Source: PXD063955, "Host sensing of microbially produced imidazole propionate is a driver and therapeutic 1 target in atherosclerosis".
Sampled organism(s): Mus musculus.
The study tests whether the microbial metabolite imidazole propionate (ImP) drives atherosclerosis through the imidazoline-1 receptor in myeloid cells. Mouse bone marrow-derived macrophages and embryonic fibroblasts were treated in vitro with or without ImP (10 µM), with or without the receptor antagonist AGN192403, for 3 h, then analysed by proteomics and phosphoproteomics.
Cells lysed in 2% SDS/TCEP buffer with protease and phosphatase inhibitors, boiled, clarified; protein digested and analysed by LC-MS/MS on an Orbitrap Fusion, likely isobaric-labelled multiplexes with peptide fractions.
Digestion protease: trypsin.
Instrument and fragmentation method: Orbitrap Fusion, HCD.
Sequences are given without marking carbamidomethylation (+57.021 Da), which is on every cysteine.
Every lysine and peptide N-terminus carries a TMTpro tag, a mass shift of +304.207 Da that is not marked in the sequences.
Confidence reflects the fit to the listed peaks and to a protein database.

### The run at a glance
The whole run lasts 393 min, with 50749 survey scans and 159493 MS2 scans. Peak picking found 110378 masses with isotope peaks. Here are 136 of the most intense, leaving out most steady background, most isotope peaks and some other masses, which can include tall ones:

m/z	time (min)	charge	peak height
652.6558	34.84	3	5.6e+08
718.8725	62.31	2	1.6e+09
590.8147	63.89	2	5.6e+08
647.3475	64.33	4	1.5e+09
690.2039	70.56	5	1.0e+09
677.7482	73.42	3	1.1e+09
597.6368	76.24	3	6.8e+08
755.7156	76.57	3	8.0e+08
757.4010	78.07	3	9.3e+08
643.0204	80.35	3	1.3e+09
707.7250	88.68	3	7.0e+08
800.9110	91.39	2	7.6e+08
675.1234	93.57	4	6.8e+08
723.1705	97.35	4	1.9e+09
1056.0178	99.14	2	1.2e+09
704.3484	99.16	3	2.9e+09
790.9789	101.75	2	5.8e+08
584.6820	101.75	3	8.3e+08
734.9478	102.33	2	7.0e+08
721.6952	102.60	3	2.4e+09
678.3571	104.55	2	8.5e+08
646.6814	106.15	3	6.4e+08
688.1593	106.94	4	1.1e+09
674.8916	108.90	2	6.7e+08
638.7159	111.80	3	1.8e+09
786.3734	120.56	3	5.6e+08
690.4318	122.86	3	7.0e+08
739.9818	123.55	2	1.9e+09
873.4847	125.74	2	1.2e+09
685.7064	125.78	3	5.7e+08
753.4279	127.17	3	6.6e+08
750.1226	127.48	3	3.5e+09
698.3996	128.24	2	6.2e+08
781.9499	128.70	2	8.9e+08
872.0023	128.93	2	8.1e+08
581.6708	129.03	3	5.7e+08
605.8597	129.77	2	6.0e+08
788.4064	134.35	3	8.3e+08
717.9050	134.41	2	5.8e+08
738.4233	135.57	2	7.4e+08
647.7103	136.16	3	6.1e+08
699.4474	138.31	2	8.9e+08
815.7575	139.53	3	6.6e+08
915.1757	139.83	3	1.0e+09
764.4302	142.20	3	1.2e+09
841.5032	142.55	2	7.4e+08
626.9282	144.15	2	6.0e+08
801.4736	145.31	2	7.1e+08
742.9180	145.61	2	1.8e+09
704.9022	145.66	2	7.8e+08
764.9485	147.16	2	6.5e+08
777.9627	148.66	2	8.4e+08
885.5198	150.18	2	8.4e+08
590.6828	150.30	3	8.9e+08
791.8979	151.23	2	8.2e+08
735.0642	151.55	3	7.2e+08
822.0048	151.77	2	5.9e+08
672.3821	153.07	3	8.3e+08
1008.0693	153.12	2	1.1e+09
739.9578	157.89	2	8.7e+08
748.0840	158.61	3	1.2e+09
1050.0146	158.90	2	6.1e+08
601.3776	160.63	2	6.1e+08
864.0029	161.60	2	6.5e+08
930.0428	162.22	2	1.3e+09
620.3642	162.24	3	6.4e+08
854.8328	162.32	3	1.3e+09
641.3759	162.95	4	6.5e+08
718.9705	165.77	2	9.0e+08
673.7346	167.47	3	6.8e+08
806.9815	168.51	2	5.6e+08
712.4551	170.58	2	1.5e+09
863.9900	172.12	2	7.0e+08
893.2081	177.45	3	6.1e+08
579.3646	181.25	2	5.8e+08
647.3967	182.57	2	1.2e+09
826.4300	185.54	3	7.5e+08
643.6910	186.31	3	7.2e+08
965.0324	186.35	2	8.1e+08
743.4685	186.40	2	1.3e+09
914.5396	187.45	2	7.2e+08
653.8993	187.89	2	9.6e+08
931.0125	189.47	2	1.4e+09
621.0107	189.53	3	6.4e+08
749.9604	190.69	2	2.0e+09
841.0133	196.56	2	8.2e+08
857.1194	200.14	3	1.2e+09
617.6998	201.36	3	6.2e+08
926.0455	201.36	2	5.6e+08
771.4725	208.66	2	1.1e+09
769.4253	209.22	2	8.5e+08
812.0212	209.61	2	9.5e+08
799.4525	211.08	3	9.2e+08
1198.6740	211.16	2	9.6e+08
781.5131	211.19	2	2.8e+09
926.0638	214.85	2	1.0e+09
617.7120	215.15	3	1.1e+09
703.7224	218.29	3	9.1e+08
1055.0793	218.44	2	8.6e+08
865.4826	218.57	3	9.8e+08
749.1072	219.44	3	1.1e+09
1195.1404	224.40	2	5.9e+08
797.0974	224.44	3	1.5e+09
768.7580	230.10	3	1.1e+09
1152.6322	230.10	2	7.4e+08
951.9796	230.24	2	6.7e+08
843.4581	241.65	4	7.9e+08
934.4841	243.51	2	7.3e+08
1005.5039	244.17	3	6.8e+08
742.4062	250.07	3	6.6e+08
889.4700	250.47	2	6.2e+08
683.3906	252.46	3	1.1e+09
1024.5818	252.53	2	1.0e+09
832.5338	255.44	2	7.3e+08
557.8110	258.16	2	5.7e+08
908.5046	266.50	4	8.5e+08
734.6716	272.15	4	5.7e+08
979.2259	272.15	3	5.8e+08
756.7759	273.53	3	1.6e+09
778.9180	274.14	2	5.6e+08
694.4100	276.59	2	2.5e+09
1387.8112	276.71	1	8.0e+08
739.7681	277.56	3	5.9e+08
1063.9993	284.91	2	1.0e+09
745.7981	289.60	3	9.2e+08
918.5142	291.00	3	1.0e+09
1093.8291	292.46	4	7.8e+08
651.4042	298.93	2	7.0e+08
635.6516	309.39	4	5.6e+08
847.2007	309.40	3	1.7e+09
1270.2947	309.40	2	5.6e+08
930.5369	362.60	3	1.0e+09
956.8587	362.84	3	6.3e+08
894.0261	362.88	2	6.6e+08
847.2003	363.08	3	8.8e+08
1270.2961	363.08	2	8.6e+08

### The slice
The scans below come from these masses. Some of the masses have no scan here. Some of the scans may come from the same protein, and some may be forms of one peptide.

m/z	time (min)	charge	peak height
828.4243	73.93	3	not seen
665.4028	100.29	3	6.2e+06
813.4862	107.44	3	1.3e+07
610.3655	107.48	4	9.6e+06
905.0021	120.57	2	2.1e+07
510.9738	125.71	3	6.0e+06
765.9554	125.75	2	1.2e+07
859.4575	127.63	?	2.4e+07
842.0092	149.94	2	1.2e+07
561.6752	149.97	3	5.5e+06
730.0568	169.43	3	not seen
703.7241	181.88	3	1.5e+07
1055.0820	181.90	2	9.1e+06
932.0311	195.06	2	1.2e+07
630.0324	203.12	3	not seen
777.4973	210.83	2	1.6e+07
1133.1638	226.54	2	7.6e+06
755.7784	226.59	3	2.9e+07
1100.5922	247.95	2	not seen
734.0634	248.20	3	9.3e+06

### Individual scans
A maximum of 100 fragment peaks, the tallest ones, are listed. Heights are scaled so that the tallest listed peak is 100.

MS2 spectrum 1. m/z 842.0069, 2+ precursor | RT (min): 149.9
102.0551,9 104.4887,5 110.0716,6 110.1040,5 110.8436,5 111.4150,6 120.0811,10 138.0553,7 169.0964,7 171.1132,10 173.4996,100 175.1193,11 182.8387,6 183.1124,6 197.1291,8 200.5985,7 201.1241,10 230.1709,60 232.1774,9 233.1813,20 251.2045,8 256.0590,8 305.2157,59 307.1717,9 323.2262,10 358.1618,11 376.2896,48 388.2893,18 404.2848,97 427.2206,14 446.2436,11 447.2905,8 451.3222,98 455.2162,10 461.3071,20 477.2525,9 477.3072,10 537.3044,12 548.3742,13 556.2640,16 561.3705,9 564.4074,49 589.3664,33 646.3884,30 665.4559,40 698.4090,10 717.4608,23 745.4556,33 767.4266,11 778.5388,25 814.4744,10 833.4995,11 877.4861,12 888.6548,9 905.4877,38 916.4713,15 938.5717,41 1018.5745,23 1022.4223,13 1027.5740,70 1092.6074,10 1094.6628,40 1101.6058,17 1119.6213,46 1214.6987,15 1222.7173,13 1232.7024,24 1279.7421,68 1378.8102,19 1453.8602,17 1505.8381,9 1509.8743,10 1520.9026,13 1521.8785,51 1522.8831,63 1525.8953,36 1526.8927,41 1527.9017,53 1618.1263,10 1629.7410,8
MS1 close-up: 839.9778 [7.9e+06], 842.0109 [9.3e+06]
Top hit: VGQGVCLTLK (confident, 99%)
Source protein: Protein RRP5 homolog (Pdcd11, Q6NS46)
Peak labels:
mz,ion
451.3222,y1
404.2848,b1
1279.7421,y9
305.2157,cleaved tag
564.4074,y2
376.2896,a1
1119.6213,b8
938.5717,y5
665.4559,y3
1094.6628,y7
905.4877,b6
589.3664,b3
745.4556,b5
646.3884,b4
778.5388,y4
1232.7024,b9
1018.5745,b7
717.4608,a5
461.3071,b2
1101.6058,b8-18
1214.6987,b9-18
1222.7173,y8
833.4995,precursor-17^2
561.3705,a3

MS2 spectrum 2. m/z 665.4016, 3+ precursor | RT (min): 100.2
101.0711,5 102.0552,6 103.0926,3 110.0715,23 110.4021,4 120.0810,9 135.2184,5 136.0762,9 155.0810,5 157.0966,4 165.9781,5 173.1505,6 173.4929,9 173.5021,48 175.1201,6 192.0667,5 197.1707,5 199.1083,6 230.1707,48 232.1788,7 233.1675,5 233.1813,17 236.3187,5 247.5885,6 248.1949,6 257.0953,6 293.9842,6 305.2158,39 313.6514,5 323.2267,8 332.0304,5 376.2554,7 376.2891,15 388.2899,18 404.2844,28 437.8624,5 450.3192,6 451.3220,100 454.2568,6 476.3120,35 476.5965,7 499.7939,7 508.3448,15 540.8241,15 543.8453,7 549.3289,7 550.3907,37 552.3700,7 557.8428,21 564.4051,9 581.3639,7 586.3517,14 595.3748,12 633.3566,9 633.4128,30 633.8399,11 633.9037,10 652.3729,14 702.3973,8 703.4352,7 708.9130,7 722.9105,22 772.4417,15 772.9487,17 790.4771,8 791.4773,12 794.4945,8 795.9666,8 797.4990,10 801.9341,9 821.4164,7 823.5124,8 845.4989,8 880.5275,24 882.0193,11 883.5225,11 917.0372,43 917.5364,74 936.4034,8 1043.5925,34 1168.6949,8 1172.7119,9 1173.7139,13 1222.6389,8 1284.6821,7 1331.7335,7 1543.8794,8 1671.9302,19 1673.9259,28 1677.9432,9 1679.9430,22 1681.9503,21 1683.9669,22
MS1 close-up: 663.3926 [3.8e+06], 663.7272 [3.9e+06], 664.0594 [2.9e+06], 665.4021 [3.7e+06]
Top hit: VKDYGCIVK (confident, 99%)
Source protein: Protein RRP5 homolog (Pdcd11, Q6NS46)
Peak labels:
mz,ion
451.3220,y1
305.2158,cleaved tag
550.3907,y2
476.3120,b3^2
1043.5925,y6
404.2844,b1
880.5275,y5
722.9105,b7^2
557.8428,b4^2
772.9487,b8^2 isotope
772.4417,b8^2
376.2891,a1
586.3517,b5^2
136.0762,imm Y
795.9666,y8^2
1543.8794,b8
823.5124,y4
549.3289,b4-17^2
1331.7335,b6

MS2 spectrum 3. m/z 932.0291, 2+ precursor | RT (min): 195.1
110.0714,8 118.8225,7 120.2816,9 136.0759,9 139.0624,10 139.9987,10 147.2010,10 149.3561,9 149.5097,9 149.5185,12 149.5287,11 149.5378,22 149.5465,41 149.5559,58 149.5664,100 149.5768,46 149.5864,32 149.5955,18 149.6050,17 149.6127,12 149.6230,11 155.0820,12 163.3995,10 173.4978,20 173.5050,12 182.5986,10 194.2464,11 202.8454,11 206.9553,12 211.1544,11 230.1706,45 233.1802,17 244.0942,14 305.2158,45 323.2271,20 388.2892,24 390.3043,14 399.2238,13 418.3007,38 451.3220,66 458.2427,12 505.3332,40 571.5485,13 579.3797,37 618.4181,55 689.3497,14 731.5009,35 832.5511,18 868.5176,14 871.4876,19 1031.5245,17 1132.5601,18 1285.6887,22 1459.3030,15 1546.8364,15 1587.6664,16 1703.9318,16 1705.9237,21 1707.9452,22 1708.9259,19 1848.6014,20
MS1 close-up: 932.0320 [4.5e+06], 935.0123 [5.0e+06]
Top hit: LSLITCYEGAK (confident, 99%)
Source protein: Protein RRP5 homolog (Pdcd11, Q6NS46)
Peak labels:
mz,ion
451.3220,y1
618.4181,b3
305.2158,cleaved tag
505.3332,b2
418.3007,b1
579.3797,y3
731.5009,b4
871.4876,y5
832.5511,b5
1132.5601,y7
1031.5245,y6
390.3043,a1
136.0759,imm Y

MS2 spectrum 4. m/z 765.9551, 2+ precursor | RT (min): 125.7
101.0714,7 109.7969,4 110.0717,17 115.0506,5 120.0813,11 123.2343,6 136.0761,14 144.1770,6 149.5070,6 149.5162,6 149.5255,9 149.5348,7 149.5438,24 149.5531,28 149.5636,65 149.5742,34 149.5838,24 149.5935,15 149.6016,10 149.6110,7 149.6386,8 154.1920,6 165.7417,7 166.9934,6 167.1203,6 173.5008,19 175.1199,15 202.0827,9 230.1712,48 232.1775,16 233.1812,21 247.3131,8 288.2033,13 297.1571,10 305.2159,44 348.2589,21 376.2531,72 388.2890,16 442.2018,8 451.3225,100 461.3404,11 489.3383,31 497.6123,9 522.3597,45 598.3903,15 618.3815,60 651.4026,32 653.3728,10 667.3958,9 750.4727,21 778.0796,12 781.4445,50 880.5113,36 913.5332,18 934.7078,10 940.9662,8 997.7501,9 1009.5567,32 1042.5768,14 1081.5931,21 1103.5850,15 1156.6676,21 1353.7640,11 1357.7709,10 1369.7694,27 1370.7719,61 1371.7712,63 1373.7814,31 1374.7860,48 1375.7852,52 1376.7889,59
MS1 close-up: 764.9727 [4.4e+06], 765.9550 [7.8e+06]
Top hit: ALEYVEAK (confident, 99%)
Source protein: Protein RRP5 homolog (Pdcd11, Q6NS46)
Peak labels:
mz,ion
451.3225,y1
376.2531,b1
618.3815,b3
781.4445,b4
522.3597,y2
305.2159,cleaved tag
880.5113,b5
651.4026,y3
1009.5567,b6
489.3383,b2
348.2589,a1
750.4727,y4
913.5332,y5
136.0761,imm Y
1042.5768,y6
461.3404,a2

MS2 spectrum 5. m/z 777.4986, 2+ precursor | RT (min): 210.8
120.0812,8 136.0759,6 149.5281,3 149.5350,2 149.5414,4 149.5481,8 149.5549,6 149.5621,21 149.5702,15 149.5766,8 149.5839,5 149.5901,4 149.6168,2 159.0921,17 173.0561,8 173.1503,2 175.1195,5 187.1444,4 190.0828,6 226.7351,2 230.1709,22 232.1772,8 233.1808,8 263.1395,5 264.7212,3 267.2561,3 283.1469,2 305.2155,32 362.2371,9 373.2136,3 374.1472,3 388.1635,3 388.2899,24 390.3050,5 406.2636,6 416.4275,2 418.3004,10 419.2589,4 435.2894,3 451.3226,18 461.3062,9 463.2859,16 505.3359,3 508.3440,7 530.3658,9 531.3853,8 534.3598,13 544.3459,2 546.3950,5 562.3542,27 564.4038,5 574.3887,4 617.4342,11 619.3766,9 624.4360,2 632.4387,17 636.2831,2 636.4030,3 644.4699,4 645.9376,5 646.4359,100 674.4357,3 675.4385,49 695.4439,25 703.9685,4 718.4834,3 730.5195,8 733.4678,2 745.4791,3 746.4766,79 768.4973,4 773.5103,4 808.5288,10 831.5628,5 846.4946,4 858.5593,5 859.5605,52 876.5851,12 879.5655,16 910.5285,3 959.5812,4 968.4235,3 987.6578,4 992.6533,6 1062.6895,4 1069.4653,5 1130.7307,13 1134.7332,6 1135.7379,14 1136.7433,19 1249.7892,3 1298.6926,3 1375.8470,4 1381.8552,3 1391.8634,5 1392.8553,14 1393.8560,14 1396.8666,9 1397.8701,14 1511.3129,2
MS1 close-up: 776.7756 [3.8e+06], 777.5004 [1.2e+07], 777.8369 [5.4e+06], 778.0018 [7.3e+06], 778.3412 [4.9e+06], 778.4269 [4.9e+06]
Top hit: GTVLAIKPF (confident, 99%)
Source protein: Protein RRP5 homolog (Pdcd11, Q6NS46)
Peak labels:
mz,ion
646.4359,b7^2
746.4766,b5
859.5605,b6
675.4385,b4
305.2155,cleaved tag
562.3542,b3
695.4439,y3
463.2859,b2
879.5655,y5
534.3598,a3
617.4342,internal-AIK
808.5288,y4
530.3658,internal-KP
362.2371,b1
120.0812,imm F
730.5195,internal-LAIK
992.6533,y6
546.3950,internal-IK
263.1395,y2
831.5628,a6
768.4973,precursor-18^2
435.2894,a2
718.4834,a5
544.3459,b3-18

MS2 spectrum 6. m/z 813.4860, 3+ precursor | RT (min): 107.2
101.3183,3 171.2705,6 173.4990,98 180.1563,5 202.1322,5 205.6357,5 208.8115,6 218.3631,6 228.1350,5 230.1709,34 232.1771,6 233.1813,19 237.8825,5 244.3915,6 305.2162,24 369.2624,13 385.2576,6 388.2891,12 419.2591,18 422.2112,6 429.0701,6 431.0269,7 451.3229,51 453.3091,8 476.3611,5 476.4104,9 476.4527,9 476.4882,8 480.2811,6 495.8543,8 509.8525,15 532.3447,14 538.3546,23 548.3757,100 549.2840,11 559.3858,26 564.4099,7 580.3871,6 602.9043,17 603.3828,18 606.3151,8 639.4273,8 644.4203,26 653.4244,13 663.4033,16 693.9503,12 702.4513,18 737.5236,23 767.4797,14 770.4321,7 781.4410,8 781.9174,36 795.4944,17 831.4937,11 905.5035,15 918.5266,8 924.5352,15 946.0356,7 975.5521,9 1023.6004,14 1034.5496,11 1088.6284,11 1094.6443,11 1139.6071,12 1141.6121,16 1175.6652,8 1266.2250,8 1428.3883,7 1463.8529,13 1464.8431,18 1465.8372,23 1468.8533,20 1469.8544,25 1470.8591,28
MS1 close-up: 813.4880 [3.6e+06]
Top hit: KPALVSTVEGGQDPK (confident, 99%)
Source protein: Protein RRP5 homolog (Pdcd11, Q6NS46)
Peak labels:
mz,ion
548.3757,y2
451.3229,y1
559.3858,b5^2
644.4203,b7-18^2
305.2162,cleaved tag
737.5236,b1
602.9043,b6^2
663.4033,y3
905.5035,y6
509.8525,b4^2
767.4797,b9^2
653.4244,b7^2
369.2624,b1^2
693.9503,b8-18^2
1034.5496,y7
453.3091,b3^2
946.0356,b13^2

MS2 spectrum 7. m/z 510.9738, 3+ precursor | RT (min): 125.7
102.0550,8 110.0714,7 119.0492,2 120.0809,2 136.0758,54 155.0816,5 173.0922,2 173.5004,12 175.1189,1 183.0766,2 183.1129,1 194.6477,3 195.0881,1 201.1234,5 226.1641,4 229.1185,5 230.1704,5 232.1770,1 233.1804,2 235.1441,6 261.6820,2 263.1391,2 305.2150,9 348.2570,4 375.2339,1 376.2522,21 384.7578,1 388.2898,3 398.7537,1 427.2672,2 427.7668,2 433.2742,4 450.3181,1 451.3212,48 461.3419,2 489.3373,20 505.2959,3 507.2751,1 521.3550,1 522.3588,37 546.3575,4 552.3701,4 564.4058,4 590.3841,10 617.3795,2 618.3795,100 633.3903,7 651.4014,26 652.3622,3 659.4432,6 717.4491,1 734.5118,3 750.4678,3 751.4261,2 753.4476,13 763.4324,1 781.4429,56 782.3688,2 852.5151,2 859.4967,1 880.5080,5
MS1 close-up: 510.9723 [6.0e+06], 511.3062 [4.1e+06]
Same neutral mass as scan 4, at another charge and at about the same time. The peaks in common include that scan's b2, b3, b4, b5, y1, y2, y3 and y4.
Top hit: ALEYVEAK (confident, 99%)
Source protein: Protein RRP5 homolog (Pdcd11, Q6NS46)
Peak labels:
mz,ion
618.3795,b3
781.4429,b4
136.0758,imm Y
451.3212,y1
522.3588,y2
651.4014,y3
376.2522,b1
489.3373,b2
753.4476,a4
590.3841,a3
305.2150,cleaved tag
102.0550,imm E
633.3903,y3-18
235.1441,internal-YV-28
201.1234,internal-VE-28
880.5080,b5
229.1185,internal-VE
348.2570,a1
226.1641,y1^2
750.4678,y4
505.2959,precursor-17^3
261.6820,y2^2
263.1391,internal-YV
461.3419,a2
852.5151,a5
763.4324,b4-18

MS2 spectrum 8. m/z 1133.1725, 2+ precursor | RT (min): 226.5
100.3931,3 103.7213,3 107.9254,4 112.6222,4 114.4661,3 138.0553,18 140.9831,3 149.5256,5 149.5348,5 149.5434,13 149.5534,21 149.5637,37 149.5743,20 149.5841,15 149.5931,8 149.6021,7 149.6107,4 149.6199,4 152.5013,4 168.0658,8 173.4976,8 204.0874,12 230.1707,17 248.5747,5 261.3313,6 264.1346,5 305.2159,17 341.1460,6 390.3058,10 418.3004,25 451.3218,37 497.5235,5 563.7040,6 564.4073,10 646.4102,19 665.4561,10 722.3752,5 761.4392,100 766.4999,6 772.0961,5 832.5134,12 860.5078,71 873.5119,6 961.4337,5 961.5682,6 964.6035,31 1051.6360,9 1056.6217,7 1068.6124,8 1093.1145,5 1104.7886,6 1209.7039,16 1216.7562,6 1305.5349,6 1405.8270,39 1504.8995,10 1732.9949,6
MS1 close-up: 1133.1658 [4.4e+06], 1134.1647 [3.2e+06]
Top hit: ILDDVPVGTSPTTTLK (probable, 90%)
Source protein: Protein RRP5 homolog (Pdcd11, Q6NS46)
Peak labels:
mz,ion
761.4392,b4
860.5078,b5
1405.8270,y11
451.3218,y1
964.6035,y6
418.3004,b1
646.4102,b3
305.2159,cleaved tag
1209.7039,y9
832.5134,a5
564.4073,y2
1504.8995,y12
665.4561,y3
390.3058,a1
1051.6360,y7
1056.6217,b7
766.4999,y4

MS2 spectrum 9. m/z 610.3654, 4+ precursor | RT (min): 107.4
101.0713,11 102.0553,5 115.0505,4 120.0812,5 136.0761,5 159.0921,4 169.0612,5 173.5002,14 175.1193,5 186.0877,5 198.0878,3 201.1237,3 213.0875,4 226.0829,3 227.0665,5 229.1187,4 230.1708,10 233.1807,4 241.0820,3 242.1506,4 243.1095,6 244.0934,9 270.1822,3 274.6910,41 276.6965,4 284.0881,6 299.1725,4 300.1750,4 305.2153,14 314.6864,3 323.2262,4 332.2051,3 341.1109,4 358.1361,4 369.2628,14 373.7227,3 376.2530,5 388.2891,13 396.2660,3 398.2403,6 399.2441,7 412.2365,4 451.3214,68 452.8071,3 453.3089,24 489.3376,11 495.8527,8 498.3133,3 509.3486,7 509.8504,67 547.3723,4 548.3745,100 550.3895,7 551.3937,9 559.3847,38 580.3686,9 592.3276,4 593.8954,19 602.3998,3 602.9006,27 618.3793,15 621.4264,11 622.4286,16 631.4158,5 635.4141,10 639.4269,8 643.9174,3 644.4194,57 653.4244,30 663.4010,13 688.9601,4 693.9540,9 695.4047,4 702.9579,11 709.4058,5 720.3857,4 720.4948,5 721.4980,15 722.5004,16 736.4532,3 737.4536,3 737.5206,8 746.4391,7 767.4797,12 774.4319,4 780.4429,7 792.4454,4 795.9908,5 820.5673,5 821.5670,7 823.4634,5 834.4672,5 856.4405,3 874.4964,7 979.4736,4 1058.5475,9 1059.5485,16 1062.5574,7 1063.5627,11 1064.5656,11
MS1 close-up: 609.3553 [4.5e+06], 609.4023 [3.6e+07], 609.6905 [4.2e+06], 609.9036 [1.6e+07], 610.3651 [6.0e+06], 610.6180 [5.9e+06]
The same neutral mass as scan 6, in a different charge state and at about the same time. The peaks in common include that scan's b4^2, b5^2, b6^2, b7^2, b9^2, y1, y2 and y3.
Top hit: KPALVSTVEGGQDPK (confident, 99%)
Source protein: Protein RRP5 homolog (Pdcd11, Q6NS46)
Peak labels:
mz,ion
548.3745,y2
451.3214,y1
509.8504,b4^2
644.4194,b7-18^2
274.6910,y2^2
559.3847,b5^2
653.4244,b7^2
602.9006,b6^2
453.3089,b3^2
593.8954,b6-18^2
369.2628,b1^2
305.2153,cleaved tag
663.4010,y3
767.4797,b9^2
101.0713,imm Q
702.9579,b8^2
693.9540,b8-18^2
244.0934,internal-QD
737.5206,b1
243.1095,internal-GGQ
186.0877,internal-GQ
795.9908,b10^2
102.0553,imm E
358.1361,internal-GGQD
774.4319,y4-17
213.0875,internal-DP
229.1187,internal-VE
115.0505,internal-GG
332.2051,y3^2
201.1237,internal-TV

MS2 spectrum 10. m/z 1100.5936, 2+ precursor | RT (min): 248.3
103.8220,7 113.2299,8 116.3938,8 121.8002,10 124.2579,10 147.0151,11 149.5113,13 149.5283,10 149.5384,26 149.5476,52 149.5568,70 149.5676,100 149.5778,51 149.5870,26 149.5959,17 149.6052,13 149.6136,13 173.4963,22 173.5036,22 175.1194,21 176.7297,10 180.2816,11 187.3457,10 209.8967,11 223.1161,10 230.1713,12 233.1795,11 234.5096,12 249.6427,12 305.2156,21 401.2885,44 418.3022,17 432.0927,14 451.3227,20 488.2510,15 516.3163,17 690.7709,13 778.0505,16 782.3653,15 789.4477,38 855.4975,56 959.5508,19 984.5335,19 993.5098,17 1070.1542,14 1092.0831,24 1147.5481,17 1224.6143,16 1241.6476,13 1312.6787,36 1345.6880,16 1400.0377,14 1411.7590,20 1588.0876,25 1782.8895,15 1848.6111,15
Top hit: LNEQVAQEEPLEDLLR (confident, 99%)
Source protein: Protein RRP5 homolog (Pdcd11, Q6NS46)
Peak labels:
mz,ion
855.4975,y7
401.2885,y3
789.4477,b4
1312.6787,y11
1092.0831,precursor-17^2
305.2156,cleaved tag
175.1194,y1
1411.7590,y12
984.5335,y8
959.5508,b6
418.3022,b1
516.3163,y4
1224.6143,y10-17
1345.6880,b9
1782.8895,y15
1241.6476,y10

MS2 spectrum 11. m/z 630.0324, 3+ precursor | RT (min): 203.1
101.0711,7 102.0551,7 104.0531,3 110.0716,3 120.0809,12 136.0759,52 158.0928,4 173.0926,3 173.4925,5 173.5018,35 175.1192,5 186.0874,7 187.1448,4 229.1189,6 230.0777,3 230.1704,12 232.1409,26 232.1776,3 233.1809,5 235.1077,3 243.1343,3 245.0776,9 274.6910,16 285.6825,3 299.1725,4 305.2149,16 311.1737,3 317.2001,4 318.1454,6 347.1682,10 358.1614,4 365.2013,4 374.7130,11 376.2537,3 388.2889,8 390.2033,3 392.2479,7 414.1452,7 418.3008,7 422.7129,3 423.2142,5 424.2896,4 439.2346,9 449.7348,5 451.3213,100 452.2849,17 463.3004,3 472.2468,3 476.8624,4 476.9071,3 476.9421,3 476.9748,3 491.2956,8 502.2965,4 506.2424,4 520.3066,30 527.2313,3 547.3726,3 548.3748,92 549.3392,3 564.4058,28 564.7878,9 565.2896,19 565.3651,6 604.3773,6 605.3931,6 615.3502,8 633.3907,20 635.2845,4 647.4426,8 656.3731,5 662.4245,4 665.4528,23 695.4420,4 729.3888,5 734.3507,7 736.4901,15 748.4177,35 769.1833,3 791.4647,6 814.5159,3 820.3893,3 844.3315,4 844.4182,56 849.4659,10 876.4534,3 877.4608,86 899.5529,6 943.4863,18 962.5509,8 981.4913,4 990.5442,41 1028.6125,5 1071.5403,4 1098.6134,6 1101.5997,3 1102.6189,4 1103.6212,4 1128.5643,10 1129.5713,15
Top hit: FYNDVQGLVPK (confident, 99%)
Source protein: Protein RRP5 homolog (Pdcd11, Q6NS46)
Peak labels:
mz,ion
451.3213,y1
548.3748,y2
844.4182,b4
136.0759,imm Y
943.4863,b5
452.2849,b1
274.6910,y2^2
305.2149,cleaved tag
120.0809,imm F
1128.5643,b7
615.3502,b2
647.4426,y3
101.0711,imm Q
729.3888,b3
299.1725,internal-QGL
424.2896,a1
1071.5403,b6

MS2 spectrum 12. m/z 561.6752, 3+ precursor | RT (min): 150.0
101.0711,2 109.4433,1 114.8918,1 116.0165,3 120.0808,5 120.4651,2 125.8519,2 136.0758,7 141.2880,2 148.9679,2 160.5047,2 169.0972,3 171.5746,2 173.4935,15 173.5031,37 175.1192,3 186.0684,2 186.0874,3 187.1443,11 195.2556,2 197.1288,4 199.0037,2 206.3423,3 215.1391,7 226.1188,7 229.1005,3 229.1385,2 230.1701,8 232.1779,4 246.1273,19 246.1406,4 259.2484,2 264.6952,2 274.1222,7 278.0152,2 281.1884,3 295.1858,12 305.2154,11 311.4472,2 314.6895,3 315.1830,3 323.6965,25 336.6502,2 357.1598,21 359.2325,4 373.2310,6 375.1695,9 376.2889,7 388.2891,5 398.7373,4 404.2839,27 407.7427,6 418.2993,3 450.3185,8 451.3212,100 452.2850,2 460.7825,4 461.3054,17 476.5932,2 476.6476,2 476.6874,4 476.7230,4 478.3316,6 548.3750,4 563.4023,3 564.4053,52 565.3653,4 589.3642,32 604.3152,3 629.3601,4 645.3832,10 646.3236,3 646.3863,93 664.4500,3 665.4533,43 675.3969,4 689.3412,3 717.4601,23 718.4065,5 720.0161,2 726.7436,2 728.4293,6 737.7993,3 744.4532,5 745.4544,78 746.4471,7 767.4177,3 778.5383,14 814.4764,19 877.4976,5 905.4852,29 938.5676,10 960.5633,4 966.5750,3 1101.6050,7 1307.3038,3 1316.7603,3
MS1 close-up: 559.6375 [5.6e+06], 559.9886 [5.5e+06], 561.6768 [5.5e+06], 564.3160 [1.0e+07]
The same neutral mass as scan 1, in a different charge state and at about the same time. Shared peaks include that scan's b4, b5, b6, y1, y2, y3, y4 and y5.
Top hit: VGQGVCLTLK (confident, 99%)
Source protein: Protein RRP5 homolog (Pdcd11, Q6NS46)
Peak labels:
mz,ion
451.3212,y1
646.3863,b4
745.4544,b5
564.4053,y2
665.4533,y3
589.3642,b3
905.4852,b6
404.2839,b1
717.4601,a5
357.1598,internal-CLT-18
246.1273,internal-CL-28
461.3054,b2
778.5383,y4
305.2154,cleaved tag
187.1443,internal-LT-28
938.5676,y5
375.1695,internal-CLT
274.1222,internal-CL
215.1391,internal-LT
376.2889,a1
1101.6050,b8-18
728.4293,b5-17
629.3601,b4-17
197.1288,internal-LT-18
460.7825,y5-18^2
186.0874,internal-GQ
101.0711,imm Q

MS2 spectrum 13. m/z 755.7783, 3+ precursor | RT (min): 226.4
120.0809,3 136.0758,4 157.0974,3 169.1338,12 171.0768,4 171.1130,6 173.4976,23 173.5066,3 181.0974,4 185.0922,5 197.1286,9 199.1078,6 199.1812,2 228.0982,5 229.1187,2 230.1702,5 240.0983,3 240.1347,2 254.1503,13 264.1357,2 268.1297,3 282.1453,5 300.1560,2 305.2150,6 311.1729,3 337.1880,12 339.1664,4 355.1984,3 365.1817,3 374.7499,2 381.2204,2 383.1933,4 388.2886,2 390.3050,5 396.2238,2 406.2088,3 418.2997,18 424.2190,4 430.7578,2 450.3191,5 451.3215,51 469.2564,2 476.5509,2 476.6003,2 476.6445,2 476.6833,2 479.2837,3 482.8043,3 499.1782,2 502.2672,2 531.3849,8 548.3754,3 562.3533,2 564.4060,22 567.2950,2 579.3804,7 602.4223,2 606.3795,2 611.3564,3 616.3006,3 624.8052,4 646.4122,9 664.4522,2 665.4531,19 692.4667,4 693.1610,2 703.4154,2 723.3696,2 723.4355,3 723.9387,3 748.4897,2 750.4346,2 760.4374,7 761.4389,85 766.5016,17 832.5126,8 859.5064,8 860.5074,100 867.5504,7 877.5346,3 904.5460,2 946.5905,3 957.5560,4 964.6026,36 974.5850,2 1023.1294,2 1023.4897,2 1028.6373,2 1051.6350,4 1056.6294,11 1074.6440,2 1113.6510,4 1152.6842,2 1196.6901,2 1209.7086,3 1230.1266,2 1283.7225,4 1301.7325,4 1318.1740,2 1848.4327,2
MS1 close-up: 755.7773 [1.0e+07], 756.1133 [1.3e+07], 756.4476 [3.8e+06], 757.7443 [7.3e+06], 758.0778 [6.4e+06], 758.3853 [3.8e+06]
Same neutral mass as scan 8, at another charge and at about the same time. The peaks in common include that scan's b7, y1, y2, y3, y4, y6, y7 and y9.
Top hit: ILDDVPVGTSPTTTLK (confident, 99%)
Source protein: Protein RRP5 homolog (Pdcd11, Q6NS46)
Peak labels:
mz,ion
860.5074,b5
761.4389,b4
451.3215,y1
964.6026,y6
564.4060,y2
665.4531,y3
418.2997,b1
766.5016,y4
254.1503,internal-PVG
169.1338,internal-VP-28
1056.6294,b7
197.1286,internal-VP
646.4122,b3
531.3849,b2
832.5126,a5
867.5504,y5
305.2150,cleaved tag
199.1078,internal-PT
171.1130,internal-PT-28
185.0922,internal-SP
282.1453,internal-PTT-18
390.3050,a1
1051.6350,y7
1113.6510,b8
1283.7225,b10-18
181.0974,internal-PT-18
1301.7325,b10
957.5560,b6
1209.7086,y9
355.1984,internal-PVGT
482.8043,y6^2
946.5905,y6-18
157.0974,internal-VG
1028.6373,a7
748.4897,y4-18
1196.6901,b9-18
1152.6842,y8
229.1187,internal-LD
300.1560,internal-PTT
374.7499,y4-18^2
703.4154,y11^2

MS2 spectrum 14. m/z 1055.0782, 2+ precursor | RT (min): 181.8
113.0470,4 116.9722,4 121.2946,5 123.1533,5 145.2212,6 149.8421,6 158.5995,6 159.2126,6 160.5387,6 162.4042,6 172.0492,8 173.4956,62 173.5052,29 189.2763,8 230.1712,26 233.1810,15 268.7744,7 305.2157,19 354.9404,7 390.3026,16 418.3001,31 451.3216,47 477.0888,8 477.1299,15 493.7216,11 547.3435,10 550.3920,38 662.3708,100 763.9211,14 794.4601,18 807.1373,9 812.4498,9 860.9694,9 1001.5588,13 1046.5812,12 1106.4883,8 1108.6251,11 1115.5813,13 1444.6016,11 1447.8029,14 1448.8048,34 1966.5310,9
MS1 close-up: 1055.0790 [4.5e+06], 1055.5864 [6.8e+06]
Top hit: IEDPEINSIEDVK (confident, 99%)
Source protein: Protein RRP5 homolog (Pdcd11, Q6NS46)
Peak labels:
mz,ion
662.3708,b3
451.3216,y1
550.3920,y2
418.3001,b1
305.2157,cleaved tag
794.4601,y4
390.3026,a1
1447.8029,y10
1001.5588,b6
1046.5812,precursor-17^2
1108.6251,y7
547.3435,b2

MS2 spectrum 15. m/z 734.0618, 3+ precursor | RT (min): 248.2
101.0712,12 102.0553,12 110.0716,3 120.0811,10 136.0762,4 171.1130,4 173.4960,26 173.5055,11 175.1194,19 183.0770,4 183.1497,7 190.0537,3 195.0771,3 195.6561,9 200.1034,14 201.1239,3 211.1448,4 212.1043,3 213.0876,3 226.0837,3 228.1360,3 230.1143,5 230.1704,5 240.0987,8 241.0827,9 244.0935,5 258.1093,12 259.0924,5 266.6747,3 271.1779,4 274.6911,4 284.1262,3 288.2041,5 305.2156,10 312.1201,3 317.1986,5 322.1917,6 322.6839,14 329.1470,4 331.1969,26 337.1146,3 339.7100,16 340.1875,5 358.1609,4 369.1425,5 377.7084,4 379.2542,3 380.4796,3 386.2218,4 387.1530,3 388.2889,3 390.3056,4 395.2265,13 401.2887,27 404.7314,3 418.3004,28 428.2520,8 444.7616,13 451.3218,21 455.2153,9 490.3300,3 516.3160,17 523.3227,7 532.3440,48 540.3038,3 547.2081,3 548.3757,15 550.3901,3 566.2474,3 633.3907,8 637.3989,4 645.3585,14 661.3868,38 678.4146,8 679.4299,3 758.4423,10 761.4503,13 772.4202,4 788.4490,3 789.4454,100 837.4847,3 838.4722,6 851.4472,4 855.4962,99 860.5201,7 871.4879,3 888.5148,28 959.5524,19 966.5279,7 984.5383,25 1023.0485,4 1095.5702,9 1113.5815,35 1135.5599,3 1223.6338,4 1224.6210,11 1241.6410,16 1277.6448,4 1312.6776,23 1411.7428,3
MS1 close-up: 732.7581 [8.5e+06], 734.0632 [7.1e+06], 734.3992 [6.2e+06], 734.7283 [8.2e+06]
Same neutral mass as scan 10, in a different charge state and at about the same time. Recurring here: scan 10's y1, y3, y4, y7, y8, y10, y11 and y12.
Top hit: LNEQVAQEEPLEDLLR (confident, 99%)
Source protein: Protein RRP5 homolog (Pdcd11, Q6NS46)
Peak labels:
mz,ion
789.4454,b4
855.4962,y7
532.3440,b2
661.3868,b3
1113.5815,y9
418.3004,b1
888.5148,b5
401.2887,y3
984.5383,y8
1312.6776,y11
959.5524,b6
175.1194,y1
516.3160,y4
1241.6410,y10
645.3585,y5
200.1034,internal-AQ
761.4503,a4
258.1093,internal-EQ
102.0553,imm E
101.0712,imm Q
1224.6210,y10-17
758.4423,y6
305.2156,cleaved tag
455.2153,internal-PLED
241.0827,internal-EE-18
1095.5702,y9-18
633.3907,a3
428.2520,y7^2
240.0987,internal-EQ-18
860.5201,a5
183.1497,internal-PL-28
966.5279,y8-18
838.4722,y7-17
288.2041,y2
259.0924,internal-EE
230.1143,internal-EQ-28
340.1875,internal-EPL
244.0935,internal-NE
369.1425,internal-QEE-18
390.3056,a1
1223.6338,y10-18
211.1448,internal-PL
358.1609,internal-LED
772.4202,b4-17
329.1470,internal-AQE
171.1130,internal-VA
271.1779,y2-17
226.0837,internal-NE-18
1411.7428,y12
387.1530,internal-QEE
228.1360,internal-QV
837.4847,y7-18
871.4879,b5-17

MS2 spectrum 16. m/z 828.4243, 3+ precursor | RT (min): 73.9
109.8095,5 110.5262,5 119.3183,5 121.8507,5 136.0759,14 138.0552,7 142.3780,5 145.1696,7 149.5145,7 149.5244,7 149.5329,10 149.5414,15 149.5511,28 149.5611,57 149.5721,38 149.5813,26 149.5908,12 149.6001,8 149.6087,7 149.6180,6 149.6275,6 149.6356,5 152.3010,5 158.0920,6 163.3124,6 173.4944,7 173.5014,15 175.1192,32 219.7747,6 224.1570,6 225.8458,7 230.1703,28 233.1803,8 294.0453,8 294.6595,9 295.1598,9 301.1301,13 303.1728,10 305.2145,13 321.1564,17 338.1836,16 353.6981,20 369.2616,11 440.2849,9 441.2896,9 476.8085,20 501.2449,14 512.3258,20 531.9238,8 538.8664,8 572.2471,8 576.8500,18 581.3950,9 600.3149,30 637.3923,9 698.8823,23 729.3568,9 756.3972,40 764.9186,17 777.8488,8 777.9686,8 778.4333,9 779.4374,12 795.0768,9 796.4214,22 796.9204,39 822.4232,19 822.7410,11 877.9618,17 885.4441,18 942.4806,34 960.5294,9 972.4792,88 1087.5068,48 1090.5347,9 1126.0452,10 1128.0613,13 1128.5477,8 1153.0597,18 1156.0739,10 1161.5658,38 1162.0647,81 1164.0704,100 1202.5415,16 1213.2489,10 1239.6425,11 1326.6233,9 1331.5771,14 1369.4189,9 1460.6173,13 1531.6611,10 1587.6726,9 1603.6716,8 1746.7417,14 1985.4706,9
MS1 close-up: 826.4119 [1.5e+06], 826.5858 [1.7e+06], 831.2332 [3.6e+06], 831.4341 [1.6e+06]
Top hit: KSGAAEEDDSGVEVYYR (confident, 99%)
Source protein: Protein RRP5 homolog (Pdcd11, Q6NS46)
Peak labels:
mz,ion
972.4792,y8
1087.5068,y9
756.3972,b9^2
942.4806,b13^2
175.1192,y1
600.3149,y4
698.8823,b8^2
476.8085,b4^2
512.3258,b5^2
822.4232,precursor-18^3
576.8500,b6^2
885.4441,y7
877.9618,b12^2
321.1564,y2-17
1202.5415,y10
338.1836,y2
501.2449,y3
136.0759,imm Y
1746.7417,y16
1331.5771,y11
1460.6173,y12
305.2145,cleaved tag
369.2616,b1^2
822.7410,precursor-17^3
1531.6611,y13
441.2896,b3^2
729.3568,y5
158.0920,y1-17

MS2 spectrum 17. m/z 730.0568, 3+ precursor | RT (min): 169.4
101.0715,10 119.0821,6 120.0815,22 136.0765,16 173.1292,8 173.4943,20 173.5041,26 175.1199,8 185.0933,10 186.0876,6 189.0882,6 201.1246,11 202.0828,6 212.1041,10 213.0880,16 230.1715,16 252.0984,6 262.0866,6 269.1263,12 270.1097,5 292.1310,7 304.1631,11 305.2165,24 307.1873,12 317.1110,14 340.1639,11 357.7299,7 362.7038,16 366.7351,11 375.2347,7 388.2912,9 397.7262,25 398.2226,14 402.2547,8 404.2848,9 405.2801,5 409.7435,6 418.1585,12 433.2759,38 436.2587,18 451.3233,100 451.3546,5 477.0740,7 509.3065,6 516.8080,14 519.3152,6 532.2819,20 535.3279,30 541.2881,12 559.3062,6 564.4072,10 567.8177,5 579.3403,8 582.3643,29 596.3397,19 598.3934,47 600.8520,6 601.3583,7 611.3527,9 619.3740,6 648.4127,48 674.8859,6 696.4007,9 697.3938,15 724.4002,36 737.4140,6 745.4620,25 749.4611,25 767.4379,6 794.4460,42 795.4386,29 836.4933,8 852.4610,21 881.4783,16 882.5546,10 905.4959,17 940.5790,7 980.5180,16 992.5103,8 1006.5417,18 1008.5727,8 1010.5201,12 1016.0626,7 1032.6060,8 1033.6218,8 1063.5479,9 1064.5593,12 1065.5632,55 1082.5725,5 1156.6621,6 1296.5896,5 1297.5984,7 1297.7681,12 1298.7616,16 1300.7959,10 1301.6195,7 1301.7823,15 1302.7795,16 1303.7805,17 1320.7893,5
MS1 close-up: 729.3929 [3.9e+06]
Top hit: QYQAGQTVTCFFK via the M+2 peak (confident, 99%)
Source protein: Protein RRP5 homolog (Pdcd11, Q6NS46)
Peak labels:
mz,ion
451.3233,y1
1065.5632,b7-18 2nd isotope
598.3934,y2
433.2759,b1
724.4002,b3
795.4386,b4
745.4620,y3
305.2165,cleaved tag
120.0815,imm F
852.4610,b5
596.3397,b2
1006.5417,y5
905.4959,y4
136.0765,imm Y
980.5180,b6
1064.5593,b7-18 isotope
101.0715,imm Q
696.4007,a3
1063.5479,b7-18
767.4379,a4
405.2801,a1

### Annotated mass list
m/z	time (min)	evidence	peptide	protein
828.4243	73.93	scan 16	KSGAAEEDDSGVEVYYR	Pdcd11
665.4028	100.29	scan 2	VKDYGCIVK	Pdcd11
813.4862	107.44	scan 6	KPALVSTVEGGQDPK	Pdcd11
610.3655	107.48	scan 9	KPALVSTVEGGQDPK	Pdcd11
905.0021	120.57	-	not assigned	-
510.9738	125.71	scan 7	ALEYVEAK	Pdcd11
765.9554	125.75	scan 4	ALEYVEAK	Pdcd11
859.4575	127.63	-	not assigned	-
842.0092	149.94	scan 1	VGQGVCLTLK	Pdcd11
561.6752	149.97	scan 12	VGQGVCLTLK	Pdcd11
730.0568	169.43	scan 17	QYQAGQTVTCFFK via the M+2 peak	Pdcd11
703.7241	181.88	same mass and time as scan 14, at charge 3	IEDPEINSIEDVK	Pdcd11
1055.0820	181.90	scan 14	IEDPEINSIEDVK	Pdcd11
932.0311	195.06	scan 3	LSLITCYEGAK	Pdcd11
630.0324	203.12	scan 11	FYNDVQGLVPK	Pdcd11
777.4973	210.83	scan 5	GTVLAIKPF	Pdcd11
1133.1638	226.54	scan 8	ILDDVPVGTSPTTTLK	Pdcd11
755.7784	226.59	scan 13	ILDDVPVGTSPTTTLK	Pdcd11
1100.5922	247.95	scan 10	LNEQVAQEEPLEDLLR	Pdcd11
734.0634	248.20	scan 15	LNEQVAQEEPLEDLLR	Pdcd11

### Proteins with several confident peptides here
- Scans 1, 2, 3, 4, 5, 6, 7, 8, 9, 10, 11, 12, 13, 14, 15, 16 and 17: 12 peptides of Protein RRP5 homolog (Pdcd11, Q6NS46). These scans cover residues 123-138, 458-466, 530-540, 552-571, 707-721, 972-981, 1079-1094, 1156-1168, 1321-1333, 1481-1497 and 1849-1856 of its 1862 residues.